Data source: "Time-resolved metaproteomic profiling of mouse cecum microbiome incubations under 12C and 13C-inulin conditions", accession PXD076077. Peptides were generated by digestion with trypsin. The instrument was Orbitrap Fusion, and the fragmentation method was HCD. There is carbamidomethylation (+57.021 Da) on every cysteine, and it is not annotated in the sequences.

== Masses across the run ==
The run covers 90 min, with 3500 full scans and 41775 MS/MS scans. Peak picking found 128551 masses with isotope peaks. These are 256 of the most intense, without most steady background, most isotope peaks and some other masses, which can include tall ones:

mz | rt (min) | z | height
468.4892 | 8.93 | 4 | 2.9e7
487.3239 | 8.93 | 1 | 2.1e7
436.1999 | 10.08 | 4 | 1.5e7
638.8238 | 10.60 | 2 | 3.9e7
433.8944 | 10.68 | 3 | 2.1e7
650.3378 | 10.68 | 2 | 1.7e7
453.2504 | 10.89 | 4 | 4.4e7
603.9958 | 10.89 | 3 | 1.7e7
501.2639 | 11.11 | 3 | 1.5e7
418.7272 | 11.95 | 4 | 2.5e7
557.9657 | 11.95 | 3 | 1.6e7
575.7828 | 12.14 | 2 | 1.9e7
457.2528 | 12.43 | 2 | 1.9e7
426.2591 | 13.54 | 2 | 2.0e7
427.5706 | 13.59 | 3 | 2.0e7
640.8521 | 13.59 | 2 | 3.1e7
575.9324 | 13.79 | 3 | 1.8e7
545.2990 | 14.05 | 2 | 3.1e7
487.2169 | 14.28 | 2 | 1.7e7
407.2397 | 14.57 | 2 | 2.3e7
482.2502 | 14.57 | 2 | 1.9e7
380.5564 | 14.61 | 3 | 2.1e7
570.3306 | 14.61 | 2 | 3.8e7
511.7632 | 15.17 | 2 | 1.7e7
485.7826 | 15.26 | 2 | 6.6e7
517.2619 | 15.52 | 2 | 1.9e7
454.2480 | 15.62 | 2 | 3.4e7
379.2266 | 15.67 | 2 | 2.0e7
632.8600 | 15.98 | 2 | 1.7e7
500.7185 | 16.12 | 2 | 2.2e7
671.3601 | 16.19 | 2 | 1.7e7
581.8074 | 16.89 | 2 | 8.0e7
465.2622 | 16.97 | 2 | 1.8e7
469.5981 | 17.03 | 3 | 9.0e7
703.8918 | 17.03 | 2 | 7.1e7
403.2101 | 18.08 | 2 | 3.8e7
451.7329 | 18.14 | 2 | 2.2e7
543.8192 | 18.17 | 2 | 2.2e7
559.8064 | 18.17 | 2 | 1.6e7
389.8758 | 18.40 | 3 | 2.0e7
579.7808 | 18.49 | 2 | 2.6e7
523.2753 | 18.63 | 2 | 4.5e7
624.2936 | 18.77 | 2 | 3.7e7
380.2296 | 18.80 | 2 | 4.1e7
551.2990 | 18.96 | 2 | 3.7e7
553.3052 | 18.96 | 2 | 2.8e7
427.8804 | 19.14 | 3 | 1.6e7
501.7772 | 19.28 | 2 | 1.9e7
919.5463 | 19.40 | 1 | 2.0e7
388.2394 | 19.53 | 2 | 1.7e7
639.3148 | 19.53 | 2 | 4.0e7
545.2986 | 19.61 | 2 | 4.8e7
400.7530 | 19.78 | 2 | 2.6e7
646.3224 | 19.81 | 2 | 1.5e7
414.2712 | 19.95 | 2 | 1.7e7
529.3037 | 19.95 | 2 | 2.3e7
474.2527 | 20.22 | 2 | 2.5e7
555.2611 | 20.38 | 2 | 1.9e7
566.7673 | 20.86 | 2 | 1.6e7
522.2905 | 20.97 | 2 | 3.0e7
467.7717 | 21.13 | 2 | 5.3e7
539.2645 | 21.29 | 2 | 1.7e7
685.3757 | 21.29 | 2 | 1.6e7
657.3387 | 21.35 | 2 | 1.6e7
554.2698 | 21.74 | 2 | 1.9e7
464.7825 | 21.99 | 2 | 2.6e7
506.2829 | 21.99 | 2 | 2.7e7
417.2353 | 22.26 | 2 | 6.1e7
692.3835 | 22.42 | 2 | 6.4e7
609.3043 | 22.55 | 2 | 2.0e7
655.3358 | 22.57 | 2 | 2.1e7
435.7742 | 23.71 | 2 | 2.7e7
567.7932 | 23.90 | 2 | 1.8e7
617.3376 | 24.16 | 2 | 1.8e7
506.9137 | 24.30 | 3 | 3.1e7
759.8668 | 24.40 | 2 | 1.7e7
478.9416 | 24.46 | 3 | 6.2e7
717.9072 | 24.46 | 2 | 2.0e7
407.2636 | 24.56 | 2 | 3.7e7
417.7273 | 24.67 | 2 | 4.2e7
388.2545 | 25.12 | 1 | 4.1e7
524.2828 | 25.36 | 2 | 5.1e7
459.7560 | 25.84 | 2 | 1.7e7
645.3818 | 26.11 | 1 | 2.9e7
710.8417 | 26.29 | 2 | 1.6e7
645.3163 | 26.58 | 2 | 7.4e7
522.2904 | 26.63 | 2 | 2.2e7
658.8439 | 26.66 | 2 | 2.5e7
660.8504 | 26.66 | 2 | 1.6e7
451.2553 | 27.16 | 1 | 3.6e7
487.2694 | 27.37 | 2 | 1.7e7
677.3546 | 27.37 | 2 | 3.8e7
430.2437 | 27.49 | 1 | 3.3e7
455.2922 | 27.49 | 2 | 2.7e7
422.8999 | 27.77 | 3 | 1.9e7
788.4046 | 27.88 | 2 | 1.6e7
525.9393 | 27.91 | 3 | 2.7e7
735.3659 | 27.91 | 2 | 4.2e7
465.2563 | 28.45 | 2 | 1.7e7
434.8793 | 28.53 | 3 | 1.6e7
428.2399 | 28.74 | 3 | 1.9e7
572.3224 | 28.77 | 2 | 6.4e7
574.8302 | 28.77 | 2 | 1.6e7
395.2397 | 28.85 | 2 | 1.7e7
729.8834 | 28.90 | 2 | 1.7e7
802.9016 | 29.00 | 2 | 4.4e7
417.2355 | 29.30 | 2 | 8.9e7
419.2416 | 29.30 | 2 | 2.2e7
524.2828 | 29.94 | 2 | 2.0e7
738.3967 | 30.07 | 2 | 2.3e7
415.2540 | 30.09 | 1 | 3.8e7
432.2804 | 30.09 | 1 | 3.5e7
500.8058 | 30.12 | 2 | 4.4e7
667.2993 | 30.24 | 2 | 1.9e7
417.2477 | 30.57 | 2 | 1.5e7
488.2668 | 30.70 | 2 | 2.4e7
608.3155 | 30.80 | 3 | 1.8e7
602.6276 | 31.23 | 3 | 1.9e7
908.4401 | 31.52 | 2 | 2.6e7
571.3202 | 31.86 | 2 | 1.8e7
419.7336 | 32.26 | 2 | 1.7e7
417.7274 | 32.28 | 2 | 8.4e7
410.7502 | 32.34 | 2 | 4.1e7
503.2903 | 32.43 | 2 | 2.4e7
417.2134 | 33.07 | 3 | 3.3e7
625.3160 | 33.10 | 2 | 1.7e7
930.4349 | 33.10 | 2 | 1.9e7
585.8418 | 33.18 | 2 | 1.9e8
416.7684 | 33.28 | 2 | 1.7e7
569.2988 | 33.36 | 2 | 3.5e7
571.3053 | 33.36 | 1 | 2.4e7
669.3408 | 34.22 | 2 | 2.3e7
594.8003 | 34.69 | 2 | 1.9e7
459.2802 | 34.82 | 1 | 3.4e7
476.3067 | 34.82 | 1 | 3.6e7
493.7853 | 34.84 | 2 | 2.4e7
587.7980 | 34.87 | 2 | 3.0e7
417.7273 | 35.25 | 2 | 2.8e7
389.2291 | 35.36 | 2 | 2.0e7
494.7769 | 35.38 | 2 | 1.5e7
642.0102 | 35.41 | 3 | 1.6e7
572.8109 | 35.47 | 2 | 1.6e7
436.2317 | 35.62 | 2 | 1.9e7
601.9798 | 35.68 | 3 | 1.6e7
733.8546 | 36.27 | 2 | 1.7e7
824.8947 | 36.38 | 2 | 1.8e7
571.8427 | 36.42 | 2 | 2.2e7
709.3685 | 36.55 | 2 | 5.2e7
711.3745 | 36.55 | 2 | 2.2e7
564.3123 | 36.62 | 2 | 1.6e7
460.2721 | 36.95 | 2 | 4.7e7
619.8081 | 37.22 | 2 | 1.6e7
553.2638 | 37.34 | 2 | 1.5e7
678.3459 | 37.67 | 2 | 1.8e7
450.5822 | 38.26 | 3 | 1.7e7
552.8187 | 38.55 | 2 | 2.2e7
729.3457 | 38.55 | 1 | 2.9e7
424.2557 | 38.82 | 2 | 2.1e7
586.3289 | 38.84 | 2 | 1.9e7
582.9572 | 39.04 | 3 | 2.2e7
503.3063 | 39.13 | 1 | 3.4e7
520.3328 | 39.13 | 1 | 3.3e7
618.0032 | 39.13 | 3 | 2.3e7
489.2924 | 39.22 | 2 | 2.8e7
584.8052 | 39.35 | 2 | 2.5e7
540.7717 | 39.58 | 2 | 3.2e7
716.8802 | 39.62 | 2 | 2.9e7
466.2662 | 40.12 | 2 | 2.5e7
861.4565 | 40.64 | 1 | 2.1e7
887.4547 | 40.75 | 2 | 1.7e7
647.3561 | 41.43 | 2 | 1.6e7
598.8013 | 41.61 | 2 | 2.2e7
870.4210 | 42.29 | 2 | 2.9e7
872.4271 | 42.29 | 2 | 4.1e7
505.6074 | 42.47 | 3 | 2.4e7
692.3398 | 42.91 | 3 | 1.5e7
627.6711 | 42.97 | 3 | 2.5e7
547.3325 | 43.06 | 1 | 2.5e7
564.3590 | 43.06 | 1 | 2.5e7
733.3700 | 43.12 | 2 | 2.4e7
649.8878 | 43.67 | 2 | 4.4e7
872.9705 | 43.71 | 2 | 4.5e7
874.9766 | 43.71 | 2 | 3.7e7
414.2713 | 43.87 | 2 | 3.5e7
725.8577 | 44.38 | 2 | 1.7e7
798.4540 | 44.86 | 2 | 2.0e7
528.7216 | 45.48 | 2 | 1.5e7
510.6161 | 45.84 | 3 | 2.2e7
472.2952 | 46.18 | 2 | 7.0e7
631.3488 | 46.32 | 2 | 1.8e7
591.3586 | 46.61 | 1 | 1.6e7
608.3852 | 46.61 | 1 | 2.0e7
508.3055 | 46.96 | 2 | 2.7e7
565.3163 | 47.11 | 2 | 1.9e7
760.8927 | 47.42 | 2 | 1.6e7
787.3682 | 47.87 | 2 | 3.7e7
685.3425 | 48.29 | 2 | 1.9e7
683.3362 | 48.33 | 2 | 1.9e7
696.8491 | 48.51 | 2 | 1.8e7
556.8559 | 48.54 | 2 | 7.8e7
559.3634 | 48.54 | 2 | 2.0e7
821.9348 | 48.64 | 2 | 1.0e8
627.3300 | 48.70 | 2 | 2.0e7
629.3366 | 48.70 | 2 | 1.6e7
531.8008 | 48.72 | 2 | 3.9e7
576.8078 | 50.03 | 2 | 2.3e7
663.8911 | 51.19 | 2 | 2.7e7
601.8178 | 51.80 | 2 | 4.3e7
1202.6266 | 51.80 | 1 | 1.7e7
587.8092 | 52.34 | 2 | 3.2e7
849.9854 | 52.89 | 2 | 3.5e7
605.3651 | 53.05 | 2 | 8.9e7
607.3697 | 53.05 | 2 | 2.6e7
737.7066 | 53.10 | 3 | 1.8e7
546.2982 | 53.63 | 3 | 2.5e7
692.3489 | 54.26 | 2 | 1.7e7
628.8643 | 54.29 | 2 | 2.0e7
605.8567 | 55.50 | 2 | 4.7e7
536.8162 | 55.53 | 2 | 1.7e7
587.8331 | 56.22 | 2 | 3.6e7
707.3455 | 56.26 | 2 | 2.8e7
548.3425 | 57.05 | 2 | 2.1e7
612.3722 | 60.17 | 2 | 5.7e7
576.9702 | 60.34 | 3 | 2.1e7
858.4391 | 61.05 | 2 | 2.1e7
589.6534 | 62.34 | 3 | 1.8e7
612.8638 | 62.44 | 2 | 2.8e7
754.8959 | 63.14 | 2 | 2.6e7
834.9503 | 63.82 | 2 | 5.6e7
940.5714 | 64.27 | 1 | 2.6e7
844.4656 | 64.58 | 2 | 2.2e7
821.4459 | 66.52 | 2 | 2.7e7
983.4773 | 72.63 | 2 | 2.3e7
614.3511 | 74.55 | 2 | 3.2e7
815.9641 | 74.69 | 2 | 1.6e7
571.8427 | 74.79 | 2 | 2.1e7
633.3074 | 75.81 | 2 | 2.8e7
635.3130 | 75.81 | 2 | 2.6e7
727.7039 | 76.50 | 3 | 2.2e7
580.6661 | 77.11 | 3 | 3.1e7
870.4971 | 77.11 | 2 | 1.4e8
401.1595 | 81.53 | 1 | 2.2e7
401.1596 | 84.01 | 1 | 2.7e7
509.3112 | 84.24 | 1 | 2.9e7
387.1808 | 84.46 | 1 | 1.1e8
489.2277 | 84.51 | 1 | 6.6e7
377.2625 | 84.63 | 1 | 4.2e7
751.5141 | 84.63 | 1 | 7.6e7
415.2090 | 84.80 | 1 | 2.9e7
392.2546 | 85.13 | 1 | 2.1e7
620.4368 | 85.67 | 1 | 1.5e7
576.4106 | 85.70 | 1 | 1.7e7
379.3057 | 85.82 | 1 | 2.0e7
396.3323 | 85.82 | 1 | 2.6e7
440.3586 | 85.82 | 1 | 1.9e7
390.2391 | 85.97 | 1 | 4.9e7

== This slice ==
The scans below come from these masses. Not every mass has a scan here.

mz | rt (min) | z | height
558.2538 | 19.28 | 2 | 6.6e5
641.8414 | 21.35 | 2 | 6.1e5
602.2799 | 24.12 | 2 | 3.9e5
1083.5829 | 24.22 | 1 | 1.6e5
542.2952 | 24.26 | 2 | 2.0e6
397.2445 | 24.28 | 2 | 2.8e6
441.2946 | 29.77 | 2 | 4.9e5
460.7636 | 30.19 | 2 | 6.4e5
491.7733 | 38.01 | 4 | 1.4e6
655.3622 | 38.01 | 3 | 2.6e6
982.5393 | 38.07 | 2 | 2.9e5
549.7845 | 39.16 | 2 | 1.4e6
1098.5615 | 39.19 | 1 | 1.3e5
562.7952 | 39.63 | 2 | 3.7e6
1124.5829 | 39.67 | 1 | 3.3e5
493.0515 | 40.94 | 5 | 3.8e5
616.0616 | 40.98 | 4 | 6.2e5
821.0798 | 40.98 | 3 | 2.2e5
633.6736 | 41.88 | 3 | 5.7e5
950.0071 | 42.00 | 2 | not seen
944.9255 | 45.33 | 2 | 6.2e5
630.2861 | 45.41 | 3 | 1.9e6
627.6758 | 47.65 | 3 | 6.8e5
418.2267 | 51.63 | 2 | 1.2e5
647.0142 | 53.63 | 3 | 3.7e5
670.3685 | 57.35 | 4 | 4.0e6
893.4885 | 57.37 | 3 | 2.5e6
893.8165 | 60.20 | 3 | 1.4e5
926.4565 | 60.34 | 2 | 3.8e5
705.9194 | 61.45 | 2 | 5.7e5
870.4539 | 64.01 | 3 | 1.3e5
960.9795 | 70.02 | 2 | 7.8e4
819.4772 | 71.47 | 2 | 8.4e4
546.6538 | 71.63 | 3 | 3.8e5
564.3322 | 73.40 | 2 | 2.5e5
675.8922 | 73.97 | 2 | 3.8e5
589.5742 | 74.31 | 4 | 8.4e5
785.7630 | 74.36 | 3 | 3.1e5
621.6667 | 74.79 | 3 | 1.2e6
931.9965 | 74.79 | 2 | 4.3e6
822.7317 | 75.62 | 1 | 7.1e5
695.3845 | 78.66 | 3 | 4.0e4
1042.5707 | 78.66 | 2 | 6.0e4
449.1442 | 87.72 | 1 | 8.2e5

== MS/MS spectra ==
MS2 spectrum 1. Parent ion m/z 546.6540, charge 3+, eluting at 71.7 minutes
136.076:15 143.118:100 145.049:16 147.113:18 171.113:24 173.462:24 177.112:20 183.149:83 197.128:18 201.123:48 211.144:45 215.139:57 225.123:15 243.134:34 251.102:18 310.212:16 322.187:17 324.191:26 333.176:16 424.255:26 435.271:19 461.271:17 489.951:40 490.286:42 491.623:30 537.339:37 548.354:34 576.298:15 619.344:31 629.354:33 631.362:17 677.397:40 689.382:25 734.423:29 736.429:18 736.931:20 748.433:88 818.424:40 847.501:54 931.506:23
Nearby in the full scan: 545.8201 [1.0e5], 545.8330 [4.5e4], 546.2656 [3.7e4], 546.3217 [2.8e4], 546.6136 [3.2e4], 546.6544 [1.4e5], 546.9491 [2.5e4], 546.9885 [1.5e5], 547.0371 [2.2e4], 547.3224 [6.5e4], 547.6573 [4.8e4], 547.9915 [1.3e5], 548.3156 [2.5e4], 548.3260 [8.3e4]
Top hit: GLPIVNLLELDKGEK (confident, 99%)
Peak assignments:
m/z 143.12: a2
m/z 490.29: y13+++ iso1
m/z 818.42: y7
m/z 489.95: y13+++
m/z 537.34: internal PIVNL
m/z 629.35: y11++
m/z 734.42: y13++
m/z 424.26: internal PIVN
m/z 689.38: y6
m/z 171.11: b2
m/z 931.51: y8
m/z 147.11: y1
m/z 461.27: y4
m/z 310.21: internal PIV
m/z 333.18: y3
m/z 576.30: y5

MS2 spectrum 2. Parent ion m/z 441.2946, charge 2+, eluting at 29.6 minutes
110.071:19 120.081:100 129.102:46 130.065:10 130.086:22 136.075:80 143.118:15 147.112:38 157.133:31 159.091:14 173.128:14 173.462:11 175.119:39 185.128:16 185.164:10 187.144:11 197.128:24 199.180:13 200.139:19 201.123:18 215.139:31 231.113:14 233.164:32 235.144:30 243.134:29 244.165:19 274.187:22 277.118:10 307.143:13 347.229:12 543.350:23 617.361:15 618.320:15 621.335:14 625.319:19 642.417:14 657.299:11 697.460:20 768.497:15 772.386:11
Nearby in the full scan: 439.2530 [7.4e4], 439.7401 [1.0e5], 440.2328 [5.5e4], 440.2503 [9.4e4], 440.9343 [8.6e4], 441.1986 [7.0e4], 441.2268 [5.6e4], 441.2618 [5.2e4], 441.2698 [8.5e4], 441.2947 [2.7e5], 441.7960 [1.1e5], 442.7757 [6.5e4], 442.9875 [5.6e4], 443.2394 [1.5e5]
Top hit: IAGPLVIAK (fairly confident, 90%)
Peak assignments:
m/z 129.10: y1-H2O
m/z 147.11: y1
m/z 157.13: a2
m/z 130.09: y1-NH3
m/z 697.46: y7
m/z 200.14: y2-H2O
m/z 201.12: y2-NH3
m/z 185.13: b2
m/z 768.50: y8

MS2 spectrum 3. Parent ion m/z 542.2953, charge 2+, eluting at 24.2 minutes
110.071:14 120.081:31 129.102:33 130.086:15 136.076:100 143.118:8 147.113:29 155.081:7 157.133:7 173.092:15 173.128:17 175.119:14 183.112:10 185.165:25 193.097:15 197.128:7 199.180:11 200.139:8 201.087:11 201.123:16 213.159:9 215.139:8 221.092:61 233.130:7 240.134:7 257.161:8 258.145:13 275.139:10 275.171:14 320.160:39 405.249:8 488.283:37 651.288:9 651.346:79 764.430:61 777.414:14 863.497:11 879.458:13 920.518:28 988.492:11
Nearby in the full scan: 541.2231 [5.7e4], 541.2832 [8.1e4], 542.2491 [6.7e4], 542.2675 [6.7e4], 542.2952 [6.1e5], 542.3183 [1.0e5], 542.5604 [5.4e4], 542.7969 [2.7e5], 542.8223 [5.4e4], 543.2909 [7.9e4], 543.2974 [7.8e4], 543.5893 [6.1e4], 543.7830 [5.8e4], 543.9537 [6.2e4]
Top hit: YGVIYGGVQK (confident, 99%)
Peak assignments:
m/z 136.08: immonium Y
m/z 651.35: y6
m/z 221.09: b2
m/z 764.43: y7
m/z 320.16: b3
m/z 488.28: y5
m/z 129.10: y1-H2O
m/z 147.11: y1
m/z 920.52: y9
m/z 185.17: internal VI-CO
m/z 193.10: a2
m/z 130.09: y1-NH3
m/z 275.17: y2
m/z 258.15: y2-NH3
m/z 863.50: y8
m/z 213.16: internal VI
m/z 257.16: y2-H2O

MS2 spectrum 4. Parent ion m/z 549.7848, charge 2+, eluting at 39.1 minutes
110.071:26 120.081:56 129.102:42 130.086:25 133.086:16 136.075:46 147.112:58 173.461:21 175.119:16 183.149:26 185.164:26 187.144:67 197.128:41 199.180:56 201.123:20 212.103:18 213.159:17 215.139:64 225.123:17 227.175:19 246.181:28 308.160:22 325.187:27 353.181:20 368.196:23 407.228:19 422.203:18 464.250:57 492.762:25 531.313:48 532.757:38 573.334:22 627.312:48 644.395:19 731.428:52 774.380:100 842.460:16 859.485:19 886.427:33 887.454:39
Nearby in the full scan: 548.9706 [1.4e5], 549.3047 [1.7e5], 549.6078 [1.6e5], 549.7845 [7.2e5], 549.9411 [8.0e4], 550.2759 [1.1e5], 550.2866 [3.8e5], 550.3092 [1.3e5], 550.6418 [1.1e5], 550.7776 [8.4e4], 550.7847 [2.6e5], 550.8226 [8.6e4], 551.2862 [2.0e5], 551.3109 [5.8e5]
Top hit: NPLFYGPYK (confident, 99%)
Peak assignments:
m/z 774.38: y6
m/z 147.11: y1
m/z 464.25: y4
m/z 120.08: immonium F
m/z 627.31: y5
m/z 136.08: immonium Y
m/z 129.10: y1-H2O
m/z 325.19: b3
m/z 492.76: y8++
m/z 130.09: y1-NH3
m/z 308.16: b3-NH3
m/z 407.23: y3
m/z 212.10: b2

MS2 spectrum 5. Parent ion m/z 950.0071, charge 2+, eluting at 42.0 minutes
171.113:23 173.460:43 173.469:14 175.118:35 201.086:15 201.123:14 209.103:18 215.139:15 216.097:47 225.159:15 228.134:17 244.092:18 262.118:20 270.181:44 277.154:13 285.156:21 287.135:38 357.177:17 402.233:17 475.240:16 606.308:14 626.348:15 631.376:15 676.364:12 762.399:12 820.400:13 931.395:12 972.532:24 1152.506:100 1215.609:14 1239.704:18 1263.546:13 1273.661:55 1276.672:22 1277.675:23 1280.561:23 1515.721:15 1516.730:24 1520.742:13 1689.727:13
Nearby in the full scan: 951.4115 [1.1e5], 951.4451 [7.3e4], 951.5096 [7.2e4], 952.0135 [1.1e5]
Top hit: GIVLNEPSVVAVDTDKDK (fairly confident, 90%)
Peak assignments:
m/z 1273.66: y12
m/z 270.18: b3
m/z 1277.68: b13-NH3 iso1
m/z 171.11: b2
m/z 1276.67: b13-NH3
m/z 357.18: internal LNE
m/z 626.35: b6
m/z 606.31: y5
m/z 820.40: y7

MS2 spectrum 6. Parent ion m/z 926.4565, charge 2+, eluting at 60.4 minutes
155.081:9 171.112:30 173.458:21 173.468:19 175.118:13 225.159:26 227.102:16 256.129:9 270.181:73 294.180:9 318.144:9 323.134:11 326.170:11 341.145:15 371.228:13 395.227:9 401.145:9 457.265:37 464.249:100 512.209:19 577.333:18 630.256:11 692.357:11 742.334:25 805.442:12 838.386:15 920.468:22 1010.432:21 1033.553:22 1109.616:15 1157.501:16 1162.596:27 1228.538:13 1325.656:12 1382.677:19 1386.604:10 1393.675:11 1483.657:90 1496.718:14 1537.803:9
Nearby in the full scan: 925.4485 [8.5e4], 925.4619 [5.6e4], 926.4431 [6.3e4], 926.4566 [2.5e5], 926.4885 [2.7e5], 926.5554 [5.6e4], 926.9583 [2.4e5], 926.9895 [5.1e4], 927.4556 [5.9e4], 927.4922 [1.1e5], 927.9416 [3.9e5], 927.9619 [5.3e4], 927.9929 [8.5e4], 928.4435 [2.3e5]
Top hit: VAVVPGTAFGDCGEGFLR (tentative, 50%); else VAVVPGTAFGDCGEGFIR (tentative, 50%)
The sequence fits with Ile and with Leu.
Peak assignments (best match):
m/z 1483.66: y14
m/z 270.18: b3
m/z 171.11: b2
m/z 742.33: y14++
m/z 1010.43: y9
m/z 1157.50: y10
m/z 838.39: y7
m/z 1228.54: y11
m/z 175.12: y1
m/z 1386.60: y13
m/z 256.13: internal PGT

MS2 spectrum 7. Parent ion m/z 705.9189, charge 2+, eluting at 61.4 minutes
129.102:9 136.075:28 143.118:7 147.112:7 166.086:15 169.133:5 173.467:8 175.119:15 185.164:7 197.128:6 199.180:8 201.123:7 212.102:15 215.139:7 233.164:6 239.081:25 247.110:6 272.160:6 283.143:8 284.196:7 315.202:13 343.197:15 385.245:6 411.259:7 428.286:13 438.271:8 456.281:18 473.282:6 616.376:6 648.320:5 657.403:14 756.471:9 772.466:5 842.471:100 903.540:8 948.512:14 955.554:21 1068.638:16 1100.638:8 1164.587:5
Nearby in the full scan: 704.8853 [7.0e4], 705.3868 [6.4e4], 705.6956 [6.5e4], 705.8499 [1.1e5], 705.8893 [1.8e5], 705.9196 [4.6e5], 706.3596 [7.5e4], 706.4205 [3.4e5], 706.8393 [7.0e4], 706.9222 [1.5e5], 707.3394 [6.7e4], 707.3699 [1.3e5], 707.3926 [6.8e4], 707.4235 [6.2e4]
Top hit: ATGLLIPESGILAR (fairly confident, 90%)
Peak assignments:
m/z 842.47: y8
m/z 955.55: y9
m/z 456.28: b5
m/z 1068.64: y10
m/z 343.20: b4
m/z 212.10: b3-H2O
m/z 175.12: y1
m/z 315.20: a4
m/z 428.29: a5
m/z 438.27: b5-H2O
m/z 284.20: internal GLL
m/z 616.38: y6
m/z 272.16: internal TGL
m/z 385.25: internal TGLL

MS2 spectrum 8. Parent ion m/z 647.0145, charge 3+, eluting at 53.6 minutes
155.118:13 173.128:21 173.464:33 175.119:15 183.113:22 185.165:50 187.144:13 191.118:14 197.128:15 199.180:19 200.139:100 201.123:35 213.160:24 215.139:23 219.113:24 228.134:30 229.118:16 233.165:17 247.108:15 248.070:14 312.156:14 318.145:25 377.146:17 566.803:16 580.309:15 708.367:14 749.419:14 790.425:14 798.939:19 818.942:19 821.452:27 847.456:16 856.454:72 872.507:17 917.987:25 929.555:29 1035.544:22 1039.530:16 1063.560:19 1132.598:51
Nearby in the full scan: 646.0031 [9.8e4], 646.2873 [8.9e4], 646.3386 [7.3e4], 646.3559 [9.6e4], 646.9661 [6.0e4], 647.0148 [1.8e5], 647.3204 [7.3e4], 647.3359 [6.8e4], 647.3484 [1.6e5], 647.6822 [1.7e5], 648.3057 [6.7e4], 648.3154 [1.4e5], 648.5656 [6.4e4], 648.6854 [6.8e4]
Top hit: NLDTLLHPQFDATALKAA (tentative, 60%); else another sequence or form (tentative, 40%)
Peak assignments:
m/z 200.14: a2
m/z 856.45: y16++
m/z 1132.60: y11
m/z 228.13: b2
m/z 1035.54: y10
m/z 798.94: y15++
m/z 566.80: y11++

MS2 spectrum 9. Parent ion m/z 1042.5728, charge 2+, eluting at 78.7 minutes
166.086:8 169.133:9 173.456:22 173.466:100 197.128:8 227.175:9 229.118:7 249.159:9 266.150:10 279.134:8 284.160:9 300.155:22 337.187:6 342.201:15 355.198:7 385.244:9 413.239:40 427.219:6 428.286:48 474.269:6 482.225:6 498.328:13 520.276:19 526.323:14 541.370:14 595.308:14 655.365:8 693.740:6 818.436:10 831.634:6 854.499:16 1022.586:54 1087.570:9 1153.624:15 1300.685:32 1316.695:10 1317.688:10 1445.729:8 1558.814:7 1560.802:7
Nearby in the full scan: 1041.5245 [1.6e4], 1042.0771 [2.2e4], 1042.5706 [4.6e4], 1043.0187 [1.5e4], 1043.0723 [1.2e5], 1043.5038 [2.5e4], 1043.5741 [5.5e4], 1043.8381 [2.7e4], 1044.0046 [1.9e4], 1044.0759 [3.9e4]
Top hit: LLDAIIEYMPAPTDIPAIK (confident, 99%)
Peak assignments:
m/z 1022.59: y10
m/z 428.29: y4
m/z 413.24: b4
m/z 300.16: internal LDA
m/z 854.50: y8
m/z 342.20: b3
m/z 1153.62: y11
m/z 526.32: b5
m/z 541.37: y5
m/z 595.31: internal PAPTDI
m/z 498.33: a5
m/z 266.15: internal PAP
m/z 1317.69: y12 iso1
m/z 1316.70: y12
m/z 385.24: a4
m/z 227.18: b2
m/z 1445.73: y13
m/z 1558.81: y14
m/z 427.22: internal PTDI
m/z 482.23: internal PAPTD

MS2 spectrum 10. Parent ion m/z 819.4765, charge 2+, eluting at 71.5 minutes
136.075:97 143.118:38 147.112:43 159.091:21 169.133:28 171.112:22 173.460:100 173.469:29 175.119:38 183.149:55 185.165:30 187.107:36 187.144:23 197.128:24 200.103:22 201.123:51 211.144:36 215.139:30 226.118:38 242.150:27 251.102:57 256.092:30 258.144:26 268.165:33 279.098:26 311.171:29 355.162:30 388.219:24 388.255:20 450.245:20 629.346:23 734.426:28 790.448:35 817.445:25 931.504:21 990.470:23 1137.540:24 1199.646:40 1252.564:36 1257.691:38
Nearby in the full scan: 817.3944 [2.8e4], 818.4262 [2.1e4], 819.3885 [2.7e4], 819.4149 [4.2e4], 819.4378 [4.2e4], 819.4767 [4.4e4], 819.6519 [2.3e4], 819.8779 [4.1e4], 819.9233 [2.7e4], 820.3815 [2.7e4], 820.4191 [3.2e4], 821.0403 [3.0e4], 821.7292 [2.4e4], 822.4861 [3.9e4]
The same neutral mass as scan 1, at another charge and at about the same time. Recurring here: that scan's b2, y1, y8, y11++ and y13++.
Top hit: GLPIVNLLELDKGEK (fairly confident, 90%)
Peak assignments:
m/z 147.11: y1
m/z 1257.69: y11
m/z 143.12: a2
m/z 268.17: b3
m/z 734.43: y13++
m/z 258.14: y2-H2O
m/z 629.35: y11++
m/z 171.11: b2
m/z 931.50: y8

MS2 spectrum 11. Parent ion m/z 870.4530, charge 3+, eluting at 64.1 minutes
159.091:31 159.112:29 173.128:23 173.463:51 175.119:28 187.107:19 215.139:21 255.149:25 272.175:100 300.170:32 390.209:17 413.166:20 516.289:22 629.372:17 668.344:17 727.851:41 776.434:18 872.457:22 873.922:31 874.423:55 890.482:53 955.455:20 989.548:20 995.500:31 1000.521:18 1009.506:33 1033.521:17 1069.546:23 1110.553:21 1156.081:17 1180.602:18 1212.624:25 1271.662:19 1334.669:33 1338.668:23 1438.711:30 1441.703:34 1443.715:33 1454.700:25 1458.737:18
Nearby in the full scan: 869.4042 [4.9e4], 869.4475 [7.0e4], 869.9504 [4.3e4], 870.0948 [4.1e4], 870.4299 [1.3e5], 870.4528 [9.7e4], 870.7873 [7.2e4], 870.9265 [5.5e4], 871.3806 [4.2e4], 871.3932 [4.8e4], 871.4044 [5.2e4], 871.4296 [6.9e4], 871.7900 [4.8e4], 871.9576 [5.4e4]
Top hit: SVIYLRPENAQGEYVNFLNVQR (fairly confident, 90%)
Peak assignments:
m/z 890.48: y7
m/z 159.11: a2
m/z 175.12: y1
m/z 1338.67: y11
m/z 516.29: y4
m/z 989.55: y8
m/z 1271.66: b11
m/z 187.11: b2
m/z 776.43: y6
m/z 629.37: y5

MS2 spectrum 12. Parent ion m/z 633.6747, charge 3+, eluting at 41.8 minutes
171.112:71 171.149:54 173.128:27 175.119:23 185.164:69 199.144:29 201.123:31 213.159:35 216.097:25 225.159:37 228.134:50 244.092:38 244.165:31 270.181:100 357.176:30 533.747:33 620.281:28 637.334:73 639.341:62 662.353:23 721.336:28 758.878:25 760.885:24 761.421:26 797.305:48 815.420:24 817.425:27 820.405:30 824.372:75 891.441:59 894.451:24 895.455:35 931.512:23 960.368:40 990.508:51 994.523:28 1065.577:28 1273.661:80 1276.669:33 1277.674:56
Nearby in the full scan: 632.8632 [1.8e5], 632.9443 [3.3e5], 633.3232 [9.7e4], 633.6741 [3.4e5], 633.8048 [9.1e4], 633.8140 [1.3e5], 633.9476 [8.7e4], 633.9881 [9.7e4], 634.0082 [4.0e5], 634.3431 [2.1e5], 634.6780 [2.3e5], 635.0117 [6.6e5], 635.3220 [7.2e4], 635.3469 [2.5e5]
Same neutral mass as scan 5, in a different charge state and at about the same time. The peaks in common include scan 5's b2, b3, y7 and y12.
Top hit: GIVLNEPSVVAVDTDKDK (fairly confident, 90%)
Peak assignments:
m/z 270.18: b3
m/z 1273.66: y12
m/z 637.33: y12++
m/z 171.11: b2
m/z 891.44: y8
m/z 990.51: y9
m/z 1276.67: b13-NH3
m/z 820.41: y7
m/z 357.18: internal LNE
m/z 721.34: y6
m/z 758.88: y14++
m/z 815.42: y15++

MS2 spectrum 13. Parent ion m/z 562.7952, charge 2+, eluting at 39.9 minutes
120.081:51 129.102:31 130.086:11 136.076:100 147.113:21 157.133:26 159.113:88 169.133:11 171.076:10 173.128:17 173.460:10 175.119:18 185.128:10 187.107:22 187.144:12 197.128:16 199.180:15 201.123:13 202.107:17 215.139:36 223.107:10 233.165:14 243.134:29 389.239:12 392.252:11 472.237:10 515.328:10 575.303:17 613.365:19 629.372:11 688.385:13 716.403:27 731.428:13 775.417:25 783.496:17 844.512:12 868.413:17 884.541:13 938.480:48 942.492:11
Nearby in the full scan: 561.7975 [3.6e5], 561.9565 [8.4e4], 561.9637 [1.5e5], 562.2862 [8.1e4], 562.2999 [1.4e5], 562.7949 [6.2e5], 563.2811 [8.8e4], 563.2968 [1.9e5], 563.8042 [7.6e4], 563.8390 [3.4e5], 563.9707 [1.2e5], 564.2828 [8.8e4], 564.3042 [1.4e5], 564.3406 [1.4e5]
Top hit: SVYSIADIEK (confident, 99%)
Peak assignments:
m/z 136.08: immonium Y
m/z 159.11: a2
m/z 938.48: y8
m/z 215.14: internal IE-CO
m/z 129.10: y1-H2O
m/z 243.13: internal IE
m/z 157.13: internal IA-CO
m/z 775.42: y7
m/z 187.11: b2
m/z 147.11: y1
m/z 173.13: internal SI-CO
m/z 575.30: y5
m/z 688.39: y6
m/z 201.12: internal SI
m/z 389.24: y3
m/z 130.09: y1-NH3
m/z 185.13: internal IA

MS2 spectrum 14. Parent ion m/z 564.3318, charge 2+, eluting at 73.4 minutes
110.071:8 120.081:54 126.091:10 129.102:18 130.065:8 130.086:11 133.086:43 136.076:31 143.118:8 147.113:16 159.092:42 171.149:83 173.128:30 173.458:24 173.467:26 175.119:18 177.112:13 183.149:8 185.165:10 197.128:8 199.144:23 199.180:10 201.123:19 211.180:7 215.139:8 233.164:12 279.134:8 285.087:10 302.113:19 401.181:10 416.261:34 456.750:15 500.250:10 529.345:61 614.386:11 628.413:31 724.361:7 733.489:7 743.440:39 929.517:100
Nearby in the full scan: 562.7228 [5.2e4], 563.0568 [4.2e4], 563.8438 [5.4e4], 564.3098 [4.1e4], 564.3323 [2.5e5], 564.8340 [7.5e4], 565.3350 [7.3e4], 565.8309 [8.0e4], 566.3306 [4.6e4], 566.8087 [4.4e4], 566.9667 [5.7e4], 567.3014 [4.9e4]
Top hit: VVWDVLGALR (confident, 99%)
Peak assignments:
m/z 929.52: y8
m/z 171.15: a2
m/z 529.35: y5
m/z 159.09: immonium W
m/z 743.44: y7
m/z 416.26: y4
m/z 628.41: y6
m/z 199.14: b2
m/z 302.11: internal WD
m/z 175.12: y1
m/z 456.75: y8-NH3++
m/z 500.25: b4
m/z 401.18: internal VWD

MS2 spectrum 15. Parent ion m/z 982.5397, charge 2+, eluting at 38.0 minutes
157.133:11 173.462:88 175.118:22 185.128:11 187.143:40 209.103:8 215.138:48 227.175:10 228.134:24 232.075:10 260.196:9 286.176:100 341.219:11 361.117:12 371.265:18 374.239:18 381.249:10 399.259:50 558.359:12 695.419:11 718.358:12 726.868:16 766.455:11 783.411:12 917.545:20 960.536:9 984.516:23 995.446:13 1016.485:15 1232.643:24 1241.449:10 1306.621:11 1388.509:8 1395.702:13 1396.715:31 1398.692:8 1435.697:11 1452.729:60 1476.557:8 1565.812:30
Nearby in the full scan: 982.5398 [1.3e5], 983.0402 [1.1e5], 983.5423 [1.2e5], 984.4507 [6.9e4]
Top hit: TIAIIGYGSQGHAHALNLK (confident, 99%)
Peak assignments:
m/z 286.18: b3
m/z 1452.73: y14
m/z 399.26: b4
m/z 215.14: b2
m/z 187.14: a2
m/z 1565.81: y15
m/z 228.13: internal LN
m/z 1232.64: y12
m/z 374.24: y3
m/z 371.27: a4
m/z 726.87: y14++
m/z 1395.70: y13
m/z 718.36: y14-NH3++
m/z 558.36: y5
m/z 783.41: y15++
m/z 695.42: y6
m/z 185.13: internal IA
m/z 766.46: y7
m/z 157.13: internal IA-CO
m/z 1435.70: y14-NH3
m/z 341.22: internal LNL
m/z 227.18: internal II
m/z 381.25: b4-H2O
m/z 960.54: y9
m/z 260.20: y2
m/z 209.10: internal HA

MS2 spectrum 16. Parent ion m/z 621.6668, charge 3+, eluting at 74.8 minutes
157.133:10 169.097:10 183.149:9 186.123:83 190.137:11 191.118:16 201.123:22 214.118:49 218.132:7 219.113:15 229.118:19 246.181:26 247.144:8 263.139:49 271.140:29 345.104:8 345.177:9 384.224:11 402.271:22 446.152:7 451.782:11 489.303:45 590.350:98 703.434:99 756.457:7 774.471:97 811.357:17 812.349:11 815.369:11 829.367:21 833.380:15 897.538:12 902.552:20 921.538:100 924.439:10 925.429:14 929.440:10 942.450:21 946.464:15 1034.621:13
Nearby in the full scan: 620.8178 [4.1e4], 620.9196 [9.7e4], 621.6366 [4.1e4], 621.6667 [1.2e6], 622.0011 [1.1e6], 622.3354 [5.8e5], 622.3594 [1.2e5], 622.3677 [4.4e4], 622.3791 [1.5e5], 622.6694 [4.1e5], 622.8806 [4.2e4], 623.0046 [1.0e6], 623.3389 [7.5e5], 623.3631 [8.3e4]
Top hit: NVGIGGDDTLFALTSGVVK (confident, 99%)
Peak assignments:
m/z 921.54: y9
m/z 703.43: y7
m/z 590.35: y6
m/z 774.47: y8
m/z 186.12: a2
m/z 214.12: b2
m/z 489.30: y5
m/z 271.14: b3
m/z 246.18: y2
m/z 402.27: y4
m/z 829.37: b9
m/z 942.45: b10
m/z 811.36: b9-H2O
m/z 191.12: internal FA-CO
m/z 219.11: internal FA
m/z 925.43: b10-NH3
m/z 1034.62: y10
m/z 384.22: b4
m/z 924.44: b10-H2O
m/z 345.18: internal TSGV
m/z 345.10: internal GGDD
m/z 756.46: y8-H2O

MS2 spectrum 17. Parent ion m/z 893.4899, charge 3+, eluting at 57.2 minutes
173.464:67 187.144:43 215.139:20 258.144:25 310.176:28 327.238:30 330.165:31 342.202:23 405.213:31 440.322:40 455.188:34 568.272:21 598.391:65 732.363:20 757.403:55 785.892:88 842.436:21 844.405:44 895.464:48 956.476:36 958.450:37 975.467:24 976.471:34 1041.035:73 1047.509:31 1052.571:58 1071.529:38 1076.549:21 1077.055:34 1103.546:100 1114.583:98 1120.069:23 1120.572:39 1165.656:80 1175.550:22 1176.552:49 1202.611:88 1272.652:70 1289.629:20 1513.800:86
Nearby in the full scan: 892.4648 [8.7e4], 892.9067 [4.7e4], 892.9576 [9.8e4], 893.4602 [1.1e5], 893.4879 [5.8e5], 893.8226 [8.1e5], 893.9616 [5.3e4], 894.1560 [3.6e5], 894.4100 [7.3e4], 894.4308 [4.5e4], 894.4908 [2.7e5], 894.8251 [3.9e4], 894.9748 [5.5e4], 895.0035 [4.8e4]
Top hit: KVVISAPAGNDLPTIVFNTNHETLK (fairly confident, 90%)
Peak assignments:
m/z 1103.55: y9
m/z 1202.61: y10
m/z 1513.80: y13
m/z 1165.66: b12
m/z 1041.04: y19++
m/z 598.39: b6
m/z 1052.57: b11
m/z 757.40: y13++
m/z 187.14: internal TI-CO
m/z 440.32: b4
m/z 1120.57: y21++ iso1
m/z 956.48: y8
m/z 1077.06: y20++ iso1
m/z 455.19: internal PAGND
m/z 327.24: b3
m/z 1120.07: y21++
m/z 568.27: internal PAGNDL
m/z 1076.55: y20++
m/z 842.44: y7
m/z 215.14: internal TI

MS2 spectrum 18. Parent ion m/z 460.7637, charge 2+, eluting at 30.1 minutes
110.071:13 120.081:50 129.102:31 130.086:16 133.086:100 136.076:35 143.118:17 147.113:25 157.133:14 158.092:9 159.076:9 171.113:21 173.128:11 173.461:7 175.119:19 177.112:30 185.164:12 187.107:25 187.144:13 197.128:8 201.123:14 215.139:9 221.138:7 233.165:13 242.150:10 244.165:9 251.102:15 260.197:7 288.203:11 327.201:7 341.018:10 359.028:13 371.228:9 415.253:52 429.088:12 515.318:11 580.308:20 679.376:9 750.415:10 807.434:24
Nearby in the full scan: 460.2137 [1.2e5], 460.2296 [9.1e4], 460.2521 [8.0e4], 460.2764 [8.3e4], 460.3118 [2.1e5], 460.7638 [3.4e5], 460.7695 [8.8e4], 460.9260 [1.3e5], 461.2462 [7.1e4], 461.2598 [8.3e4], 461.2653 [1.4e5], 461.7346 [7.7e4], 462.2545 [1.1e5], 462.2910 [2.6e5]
Top hit: LGAVYELR (confident, 99%)
Peak assignments:
m/z 136.08: immonium Y
m/z 807.43: y7
m/z 171.11: b2
m/z 580.31: y4
m/z 175.12: y1
m/z 143.12: a2
m/z 288.20: y2
m/z 242.15: b3
m/z 750.42: y6
m/z 679.38: y5
m/z 158.09: y1-NH3

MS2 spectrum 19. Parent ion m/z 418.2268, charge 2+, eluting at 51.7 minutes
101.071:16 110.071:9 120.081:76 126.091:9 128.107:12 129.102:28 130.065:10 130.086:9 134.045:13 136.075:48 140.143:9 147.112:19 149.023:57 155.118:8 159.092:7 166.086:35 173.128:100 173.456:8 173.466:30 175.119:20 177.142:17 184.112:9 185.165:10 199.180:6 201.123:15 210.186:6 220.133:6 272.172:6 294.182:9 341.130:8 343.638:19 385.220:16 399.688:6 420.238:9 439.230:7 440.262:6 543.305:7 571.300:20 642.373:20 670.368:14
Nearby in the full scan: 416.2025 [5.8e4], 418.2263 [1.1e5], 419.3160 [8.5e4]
Top hit: unidentified

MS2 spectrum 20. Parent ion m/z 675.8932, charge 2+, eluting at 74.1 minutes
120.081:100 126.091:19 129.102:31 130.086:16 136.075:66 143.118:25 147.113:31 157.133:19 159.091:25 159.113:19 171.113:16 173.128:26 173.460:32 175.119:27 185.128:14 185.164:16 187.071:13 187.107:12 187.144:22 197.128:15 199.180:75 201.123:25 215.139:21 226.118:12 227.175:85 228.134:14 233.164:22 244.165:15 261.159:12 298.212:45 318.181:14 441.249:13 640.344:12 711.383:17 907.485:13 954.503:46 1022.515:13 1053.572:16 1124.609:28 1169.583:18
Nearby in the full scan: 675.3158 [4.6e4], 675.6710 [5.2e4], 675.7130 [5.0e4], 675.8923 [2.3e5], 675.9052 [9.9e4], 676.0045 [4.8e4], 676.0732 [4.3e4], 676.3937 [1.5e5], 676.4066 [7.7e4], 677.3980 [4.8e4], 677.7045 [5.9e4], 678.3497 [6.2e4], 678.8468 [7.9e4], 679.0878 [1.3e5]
Top hit: ILAVGSVAAQFFK (confident, 99%)
Peak assignments:
m/z 120.08: immonium F
m/z 227.18: b2
m/z 199.18: a2
m/z 954.50: y9
m/z 298.21: b3
m/z 147.11: y1
m/z 129.10: y1-H2O
m/z 1124.61: y11
m/z 143.12: internal AV-CO
m/z 157.13: internal LA-CO
m/z 159.11: internal SV-CO
m/z 711.38: y6
m/z 130.09: y1-NH3
m/z 171.11: internal AV
m/z 1053.57: y10
m/z 185.13: internal LA
m/z 228.13: internal AVG
m/z 441.25: y3
m/z 187.11: internal SV
m/z 640.34: y5

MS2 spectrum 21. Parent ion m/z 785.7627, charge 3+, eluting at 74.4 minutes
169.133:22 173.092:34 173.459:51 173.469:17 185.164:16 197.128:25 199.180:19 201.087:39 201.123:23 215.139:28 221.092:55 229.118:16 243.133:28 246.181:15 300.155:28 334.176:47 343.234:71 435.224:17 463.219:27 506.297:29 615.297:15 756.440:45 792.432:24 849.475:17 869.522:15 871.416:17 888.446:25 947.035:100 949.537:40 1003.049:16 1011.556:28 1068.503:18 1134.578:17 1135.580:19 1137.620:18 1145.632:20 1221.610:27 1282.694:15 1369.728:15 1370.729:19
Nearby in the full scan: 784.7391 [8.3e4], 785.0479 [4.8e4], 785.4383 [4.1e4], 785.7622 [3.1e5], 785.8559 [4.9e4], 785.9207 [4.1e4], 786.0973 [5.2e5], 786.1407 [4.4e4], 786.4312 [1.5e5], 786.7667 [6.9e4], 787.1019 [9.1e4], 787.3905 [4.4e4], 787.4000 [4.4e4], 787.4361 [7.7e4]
Top hit: YGIEPVITLSHFEIPYHLVK (confident, 99%)
Peak assignments:
m/z 947.04: y16++
m/z 221.09: b2
m/z 334.18: b3
m/z 756.44: y6
m/z 300.16: internal GIE
m/z 1011.56: y17++
m/z 463.22: b4
m/z 792.43: y13++
m/z 1145.63: y9
m/z 1370.73: y11 iso1
m/z 435.22: a4
m/z 1003.05: y17-NH3++
m/z 1369.73: y11
m/z 246.18: y2
m/z 1282.69: y10
m/z 869.52: y7

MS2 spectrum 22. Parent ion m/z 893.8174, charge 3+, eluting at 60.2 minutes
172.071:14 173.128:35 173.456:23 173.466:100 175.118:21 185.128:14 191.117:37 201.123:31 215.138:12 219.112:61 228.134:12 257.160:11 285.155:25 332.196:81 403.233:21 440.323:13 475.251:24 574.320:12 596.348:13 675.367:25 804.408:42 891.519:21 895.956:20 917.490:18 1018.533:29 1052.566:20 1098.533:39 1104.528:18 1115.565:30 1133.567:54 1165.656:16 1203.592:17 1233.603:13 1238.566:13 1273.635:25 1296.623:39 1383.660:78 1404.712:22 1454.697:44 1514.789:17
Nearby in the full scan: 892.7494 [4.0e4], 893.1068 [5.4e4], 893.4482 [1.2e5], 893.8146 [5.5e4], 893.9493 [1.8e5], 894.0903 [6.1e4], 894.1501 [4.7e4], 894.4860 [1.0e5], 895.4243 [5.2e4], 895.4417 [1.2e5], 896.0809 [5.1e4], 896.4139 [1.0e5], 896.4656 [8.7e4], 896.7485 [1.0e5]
Top hit: KVVISAPAGNDLPTIVFNTN[Deamidated]HETLK (doubtful, 25%); else KVVISAPAGNDLPTIVFN[Deamidated]TNHETLK (doubtful, 15%); else another sequence or form (tentative, 60%)
Positional isomers that this scan does not fully resolve.
Peak assignments (best match):
m/z 1018.53: b20-NH3++
m/z 1052.57: b11
m/z 1104.53: y9
m/z 1514.79: y13
m/z 1203.59: y10
m/z 1165.66: b12
m/z 440.32: b4
m/z 574.32: b12-H2O++

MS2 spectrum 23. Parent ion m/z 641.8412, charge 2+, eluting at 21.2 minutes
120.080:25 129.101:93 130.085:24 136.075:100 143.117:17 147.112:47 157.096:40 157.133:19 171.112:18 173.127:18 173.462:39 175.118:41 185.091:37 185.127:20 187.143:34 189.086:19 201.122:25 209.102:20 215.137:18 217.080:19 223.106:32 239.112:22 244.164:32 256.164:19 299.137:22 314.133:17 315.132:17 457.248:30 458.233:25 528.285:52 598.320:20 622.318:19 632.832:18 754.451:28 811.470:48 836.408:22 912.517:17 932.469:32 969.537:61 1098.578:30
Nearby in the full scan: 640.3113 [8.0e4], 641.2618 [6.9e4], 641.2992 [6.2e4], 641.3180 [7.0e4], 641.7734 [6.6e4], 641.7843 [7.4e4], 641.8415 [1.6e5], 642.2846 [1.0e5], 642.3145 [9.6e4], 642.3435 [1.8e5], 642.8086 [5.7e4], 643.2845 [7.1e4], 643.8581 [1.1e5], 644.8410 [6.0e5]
Top hit: AP[Oxidation]EGTGIIAGGPAR (tentative, 60%); else another sequence or form (tentative, 40%)
Peak assignments:
m/z 969.54: y11
m/z 528.29: y6
m/z 811.47: y9
m/z 175.12: y1
m/z 157.10: a2
m/z 185.09: b2
m/z 1098.58: y12
m/z 457.25: y5
m/z 754.45: y8
m/z 632.83: p-H2O++
m/z 314.13: b3
m/z 912.52: y10

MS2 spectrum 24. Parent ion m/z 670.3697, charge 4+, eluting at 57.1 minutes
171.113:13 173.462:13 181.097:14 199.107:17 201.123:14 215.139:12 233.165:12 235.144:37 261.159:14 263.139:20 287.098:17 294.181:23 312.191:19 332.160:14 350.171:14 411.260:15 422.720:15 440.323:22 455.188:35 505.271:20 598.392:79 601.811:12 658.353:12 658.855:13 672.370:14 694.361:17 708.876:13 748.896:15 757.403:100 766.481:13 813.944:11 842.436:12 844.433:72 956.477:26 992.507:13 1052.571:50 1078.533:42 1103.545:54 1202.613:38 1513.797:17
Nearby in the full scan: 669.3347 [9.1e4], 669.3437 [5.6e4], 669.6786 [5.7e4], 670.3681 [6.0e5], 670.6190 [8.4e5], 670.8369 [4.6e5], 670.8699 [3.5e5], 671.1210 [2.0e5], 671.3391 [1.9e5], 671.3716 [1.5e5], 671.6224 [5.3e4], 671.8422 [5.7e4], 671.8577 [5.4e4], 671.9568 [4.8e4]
The same neutral mass as scan 17, at another charge and at about the same time. Recurring here: that scan's b6, b11, y7, y8, y9, y10, y13 and y13++.
Top hit: KVVISAPAGNDLPTIVFNTNHETLK (confident, 99%)
Peak assignments:
m/z 757.40: y13++
m/z 598.39: b6
m/z 1103.55: y9
m/z 1052.57: b11
m/z 1202.61: y10
m/z 455.19: internal PAGND
m/z 956.48: y8
m/z 294.18: internal LPT-H2O
m/z 440.32: b4
m/z 505.27: y13+++
m/z 312.19: internal LPT
m/z 287.10: internal GND
m/z 1513.80: y13
m/z 199.11: internal PT
m/z 694.36: y19+++
m/z 411.26: internal PTIV
m/z 748.90: y13-NH3++
m/z 181.10: internal PT-H2O
m/z 672.37: internal PTIVFN
m/z 201.12: internal IS
m/z 766.48: b8
m/z 171.11: internal PT-CO
m/z 658.86: y11++ iso1
m/z 708.88: y12++
m/z 992.51: y18++
m/z 658.35: y11++
m/z 842.44: y7
m/z 601.81: y10++
m/z 215.14: internal TI
m/z 813.94: y14++

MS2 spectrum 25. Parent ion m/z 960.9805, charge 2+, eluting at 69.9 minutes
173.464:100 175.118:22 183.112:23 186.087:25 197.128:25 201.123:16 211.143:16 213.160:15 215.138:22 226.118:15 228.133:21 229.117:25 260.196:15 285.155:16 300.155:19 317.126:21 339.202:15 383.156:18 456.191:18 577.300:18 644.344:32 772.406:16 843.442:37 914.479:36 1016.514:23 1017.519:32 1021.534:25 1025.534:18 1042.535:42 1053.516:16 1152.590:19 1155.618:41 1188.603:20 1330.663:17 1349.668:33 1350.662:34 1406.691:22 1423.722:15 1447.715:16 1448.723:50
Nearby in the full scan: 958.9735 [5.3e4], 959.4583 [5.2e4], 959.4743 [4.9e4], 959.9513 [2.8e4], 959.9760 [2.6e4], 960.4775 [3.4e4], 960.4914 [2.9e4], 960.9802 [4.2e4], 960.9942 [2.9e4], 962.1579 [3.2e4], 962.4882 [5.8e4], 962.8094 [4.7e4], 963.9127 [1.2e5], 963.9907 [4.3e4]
Top hit: unidentified

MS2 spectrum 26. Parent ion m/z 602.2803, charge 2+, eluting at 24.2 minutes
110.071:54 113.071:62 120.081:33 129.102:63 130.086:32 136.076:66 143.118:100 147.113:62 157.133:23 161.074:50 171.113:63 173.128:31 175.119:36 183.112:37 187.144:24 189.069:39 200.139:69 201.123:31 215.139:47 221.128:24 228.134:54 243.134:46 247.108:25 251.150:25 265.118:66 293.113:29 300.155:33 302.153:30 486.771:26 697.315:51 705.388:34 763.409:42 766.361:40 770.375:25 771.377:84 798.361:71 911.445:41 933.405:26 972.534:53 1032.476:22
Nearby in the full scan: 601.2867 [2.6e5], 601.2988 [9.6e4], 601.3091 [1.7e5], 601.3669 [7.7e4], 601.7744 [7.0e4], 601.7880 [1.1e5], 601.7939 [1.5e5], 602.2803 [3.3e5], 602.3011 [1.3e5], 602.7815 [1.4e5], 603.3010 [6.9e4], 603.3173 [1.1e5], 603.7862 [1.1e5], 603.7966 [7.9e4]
Top hit: EYLTTEEYR (confident, 99%)
Peak assignments:
m/z 798.36: y6
m/z 136.08: immonium Y
m/z 265.12: a2
m/z 697.32: y5
m/z 911.45: y7
m/z 175.12: y1
m/z 293.11: b2

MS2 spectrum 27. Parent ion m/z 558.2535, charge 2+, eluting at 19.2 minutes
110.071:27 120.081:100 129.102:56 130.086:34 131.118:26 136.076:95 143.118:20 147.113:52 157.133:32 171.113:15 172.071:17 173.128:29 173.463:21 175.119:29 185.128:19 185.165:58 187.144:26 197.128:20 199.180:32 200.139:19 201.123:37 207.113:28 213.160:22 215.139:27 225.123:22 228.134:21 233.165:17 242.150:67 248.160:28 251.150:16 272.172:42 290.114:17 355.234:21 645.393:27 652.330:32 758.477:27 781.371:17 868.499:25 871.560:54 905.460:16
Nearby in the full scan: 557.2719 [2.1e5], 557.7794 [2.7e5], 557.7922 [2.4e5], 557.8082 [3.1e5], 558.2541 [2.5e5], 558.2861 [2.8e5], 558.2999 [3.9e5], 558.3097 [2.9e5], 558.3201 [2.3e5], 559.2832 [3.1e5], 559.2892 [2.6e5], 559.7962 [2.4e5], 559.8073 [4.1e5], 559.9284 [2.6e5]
Top hit: GNYEAFADTK (confident, 99%)
Peak assignments:
m/z 120.08: immonium F
m/z 136.08: immonium Y
m/z 129.10: y1-H2O
m/z 147.11: y1
m/z 130.09: y1-NH3
m/z 652.33: y6
m/z 248.16: y2
m/z 781.37: y7
m/z 172.07: b2

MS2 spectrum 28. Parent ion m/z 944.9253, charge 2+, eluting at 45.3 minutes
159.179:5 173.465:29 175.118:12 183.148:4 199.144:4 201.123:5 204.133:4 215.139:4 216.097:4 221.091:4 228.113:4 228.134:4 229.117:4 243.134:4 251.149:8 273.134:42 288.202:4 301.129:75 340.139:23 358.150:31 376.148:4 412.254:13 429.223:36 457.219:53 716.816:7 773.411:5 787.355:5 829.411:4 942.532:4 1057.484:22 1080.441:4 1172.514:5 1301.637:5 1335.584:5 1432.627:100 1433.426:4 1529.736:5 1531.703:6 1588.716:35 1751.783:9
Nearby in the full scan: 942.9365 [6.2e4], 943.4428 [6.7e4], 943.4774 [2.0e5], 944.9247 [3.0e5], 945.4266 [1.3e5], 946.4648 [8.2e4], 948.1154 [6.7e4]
Top hit: HYGVPYDNGVCAAFYR (confident, 99%)
Peak assignments:
m/z 1432.63: y12
m/z 301.13: b2
m/z 457.22: b4
m/z 273.13: a2
m/z 429.22: a4
m/z 1588.72: y14
m/z 358.15: b3
m/z 340.14: b3-H2O
m/z 1057.48: y9
m/z 175.12: y1
m/z 1751.78: y15
m/z 716.82: y12++
m/z 1531.70: y13
m/z 1172.51: y10
m/z 787.36: y6
m/z 1335.58: y11
m/z 376.15: internal PYD
m/z 221.09: internal YG

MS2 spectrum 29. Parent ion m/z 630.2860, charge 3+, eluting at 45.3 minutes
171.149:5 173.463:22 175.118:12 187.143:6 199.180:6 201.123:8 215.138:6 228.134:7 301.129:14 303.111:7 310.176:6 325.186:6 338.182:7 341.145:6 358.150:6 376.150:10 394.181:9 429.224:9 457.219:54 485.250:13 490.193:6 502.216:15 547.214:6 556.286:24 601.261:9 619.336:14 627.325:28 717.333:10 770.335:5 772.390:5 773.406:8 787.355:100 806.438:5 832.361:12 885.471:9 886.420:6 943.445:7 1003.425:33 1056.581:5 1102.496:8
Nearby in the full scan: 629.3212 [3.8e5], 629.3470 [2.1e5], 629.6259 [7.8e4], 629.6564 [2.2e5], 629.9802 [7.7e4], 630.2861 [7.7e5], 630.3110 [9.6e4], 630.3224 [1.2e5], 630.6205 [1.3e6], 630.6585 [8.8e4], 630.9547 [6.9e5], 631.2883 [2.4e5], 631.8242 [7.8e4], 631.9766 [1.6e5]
The same neutral mass as scan 28, in a different charge state and at about the same time. The peaks in common include scan 28's b2, b3, b4, y1 and y6.
Top hit: HYGVPYDNGVCAAFYR (confident, 99%)
Peak assignments:
m/z 787.36: y6
m/z 457.22: b4
m/z 1003.43: b9
m/z 627.33: y5
m/z 556.29: y4
m/z 502.22: b9++
m/z 301.13: b2
m/z 485.25: y3
m/z 832.36: b7
m/z 175.12: y1
m/z 376.15: internal PYD
m/z 717.33: b6
m/z 429.22: a4
m/z 394.18: y6++
m/z 1102.50: b10
m/z 943.45: y8
m/z 338.18: y2
m/z 303.11: internal CAA
m/z 358.15: b3
m/z 490.19: internal PYDN
m/z 886.42: y7
m/z 547.21: internal PYDNG

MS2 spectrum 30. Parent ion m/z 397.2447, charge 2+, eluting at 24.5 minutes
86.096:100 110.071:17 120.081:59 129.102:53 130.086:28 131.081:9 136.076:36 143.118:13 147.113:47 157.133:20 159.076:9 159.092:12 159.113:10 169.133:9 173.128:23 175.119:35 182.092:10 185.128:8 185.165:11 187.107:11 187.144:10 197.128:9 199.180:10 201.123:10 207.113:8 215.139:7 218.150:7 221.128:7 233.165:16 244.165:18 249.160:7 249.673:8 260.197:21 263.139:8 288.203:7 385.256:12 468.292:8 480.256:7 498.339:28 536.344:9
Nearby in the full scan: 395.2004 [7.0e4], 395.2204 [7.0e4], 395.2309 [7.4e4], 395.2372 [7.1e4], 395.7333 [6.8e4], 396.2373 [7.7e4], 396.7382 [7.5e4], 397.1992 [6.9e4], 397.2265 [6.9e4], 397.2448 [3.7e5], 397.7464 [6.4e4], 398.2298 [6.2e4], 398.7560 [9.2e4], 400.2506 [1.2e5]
Top hit: ASVYILK (tentative, 60%); else another sequence or form (tentative, 40%)
Peak assignments:
m/z 86.10: immonium L/I
m/z 129.10: y1-H2O
m/z 147.11: y1
m/z 136.08: immonium Y
m/z 130.09: y1-NH3
m/z 260.20: y2
m/z 536.34: y4
m/z 131.08: a2
m/z 159.08: b2

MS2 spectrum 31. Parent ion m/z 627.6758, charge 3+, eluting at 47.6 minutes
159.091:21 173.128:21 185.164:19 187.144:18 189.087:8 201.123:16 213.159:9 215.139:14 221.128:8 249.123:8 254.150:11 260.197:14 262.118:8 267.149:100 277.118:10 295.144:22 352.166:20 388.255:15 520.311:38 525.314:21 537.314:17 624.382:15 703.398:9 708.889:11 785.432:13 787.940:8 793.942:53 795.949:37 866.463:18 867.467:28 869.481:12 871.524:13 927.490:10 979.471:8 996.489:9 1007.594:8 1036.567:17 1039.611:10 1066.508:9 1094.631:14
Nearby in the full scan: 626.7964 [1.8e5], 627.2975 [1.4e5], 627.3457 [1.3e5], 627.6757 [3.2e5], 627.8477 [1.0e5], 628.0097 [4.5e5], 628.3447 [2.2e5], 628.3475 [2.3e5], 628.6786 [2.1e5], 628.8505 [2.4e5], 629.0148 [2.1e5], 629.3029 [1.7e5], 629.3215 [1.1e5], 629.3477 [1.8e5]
Top hit: FFGLANHSGLNVVHGALK (confident, 99%)
Peak assignments:
m/z 267.15: a2
m/z 793.94: y16++
m/z 867.47: y17++
m/z 295.14: b2
m/z 525.31: y5
m/z 352.17: b3
m/z 388.26: y4
m/z 624.38: y6
m/z 1094.63: y11
m/z 260.20: y2
m/z 785.43: y16-NH3++
m/z 708.89: y14++
m/z 1007.59: y10

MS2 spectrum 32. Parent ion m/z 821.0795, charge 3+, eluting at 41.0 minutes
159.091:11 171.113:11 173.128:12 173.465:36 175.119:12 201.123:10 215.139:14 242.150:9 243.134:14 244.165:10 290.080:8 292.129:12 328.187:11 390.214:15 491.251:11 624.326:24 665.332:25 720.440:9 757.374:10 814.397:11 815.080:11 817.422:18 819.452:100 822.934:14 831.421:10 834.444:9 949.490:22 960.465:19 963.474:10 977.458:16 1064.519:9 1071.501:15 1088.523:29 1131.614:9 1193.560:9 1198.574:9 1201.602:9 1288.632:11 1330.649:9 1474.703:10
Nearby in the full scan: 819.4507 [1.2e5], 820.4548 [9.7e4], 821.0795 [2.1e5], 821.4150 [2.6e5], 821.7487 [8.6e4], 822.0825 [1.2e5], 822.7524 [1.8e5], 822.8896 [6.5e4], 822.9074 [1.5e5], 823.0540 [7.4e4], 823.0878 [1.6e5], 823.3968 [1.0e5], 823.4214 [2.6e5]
Top hit: ELVGHGIQPSIHEDPEVPHWGK (fairly confident, 90%)
Peak assignments:
m/z 624.33: y5
m/z 949.49: y8
m/z 817.42: b8-NH3
m/z 390.21: y3
m/z 243.13: b2
m/z 215.14: a2
m/z 814.40: y14++
m/z 815.08: p-H2O+++
m/z 159.09: immonium W
m/z 963.47: y17++
m/z 1193.56: y10
m/z 834.44: b8
m/z 1131.61: b11
m/z 1064.52: y9

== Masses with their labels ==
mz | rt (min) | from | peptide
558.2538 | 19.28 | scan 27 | GNYEAFADTK
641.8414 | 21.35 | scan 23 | AP[Oxidation]EGTGIIAGGPAR (uncertain)
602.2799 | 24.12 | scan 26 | EYLTTEEYR
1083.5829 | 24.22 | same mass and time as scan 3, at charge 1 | YGVIYGGVQK
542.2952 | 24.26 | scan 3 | YGVIYGGVQK
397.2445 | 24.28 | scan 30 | ASVYILK (uncertain)
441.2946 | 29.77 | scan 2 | IAGPLVIAK
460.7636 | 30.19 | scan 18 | LGAVYELR
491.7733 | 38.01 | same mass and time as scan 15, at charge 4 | TIAIIGYGSQGHAHALNLK
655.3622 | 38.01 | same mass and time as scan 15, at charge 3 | TIAIIGYGSQGHAHALNLK
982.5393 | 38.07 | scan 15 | TIAIIGYGSQGHAHALNLK
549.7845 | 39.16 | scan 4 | NPLFYGPYK
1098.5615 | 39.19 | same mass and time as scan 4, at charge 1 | NPLFYGPYK
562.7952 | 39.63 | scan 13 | SVYSIADIEK
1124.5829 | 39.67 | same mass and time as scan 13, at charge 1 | SVYSIADIEK
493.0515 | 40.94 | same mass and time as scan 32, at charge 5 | ELVGHGIQPSIHEDPEVPHWGK
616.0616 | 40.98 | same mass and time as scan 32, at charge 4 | ELVGHGIQPSIHEDPEVPHWGK
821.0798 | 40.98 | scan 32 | ELVGHGIQPSIHEDPEVPHWGK
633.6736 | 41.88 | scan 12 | GIVLNEPSVVAVDTDKDK
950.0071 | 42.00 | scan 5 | GIVLNEPSVVAVDTDKDK
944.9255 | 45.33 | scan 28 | HYGVPYDNGVCAAFYR
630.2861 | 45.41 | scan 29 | HYGVPYDNGVCAAFYR
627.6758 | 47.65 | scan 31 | FFGLANHSGLNVVHGALK
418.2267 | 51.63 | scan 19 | not assigned
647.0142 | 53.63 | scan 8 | NLDTLLHPQFDATALKAA (uncertain)
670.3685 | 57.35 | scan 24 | KVVISAPAGNDLPTIVFNTNHETLK
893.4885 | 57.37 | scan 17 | KVVISAPAGNDLPTIVFNTNHETLK
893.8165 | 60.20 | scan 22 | KVVISAPAGNDLPTIVFNTN[Deamidated]HETLK (only a guess)
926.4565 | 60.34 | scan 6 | VAVVPGTAFGDCGEGFLR (I or L uncertain)
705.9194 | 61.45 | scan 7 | ATGLLIPESGILAR
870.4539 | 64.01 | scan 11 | SVIYLRPENAQGEYVNFLNVQR
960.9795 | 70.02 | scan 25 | not assigned
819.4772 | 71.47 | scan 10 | GLPIVNLLELDKGEK
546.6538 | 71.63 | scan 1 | GLPIVNLLELDKGEK
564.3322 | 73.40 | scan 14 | VVWDVLGALR
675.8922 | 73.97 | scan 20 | ILAVGSVAAQFFK
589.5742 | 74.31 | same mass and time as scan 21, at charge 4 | YGIEPVITLSHFEIPYHLVK
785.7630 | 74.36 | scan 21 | YGIEPVITLSHFEIPYHLVK
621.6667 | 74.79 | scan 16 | NVGIGGDDTLFALTSGVVK
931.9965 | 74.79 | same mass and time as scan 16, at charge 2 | NVGIGGDDTLFALTSGVVK
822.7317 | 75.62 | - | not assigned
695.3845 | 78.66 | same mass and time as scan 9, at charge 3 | LLDAIIEYMPAPTDIPAIK
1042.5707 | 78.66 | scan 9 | LLDAIIEYMPAPTDIPAIK
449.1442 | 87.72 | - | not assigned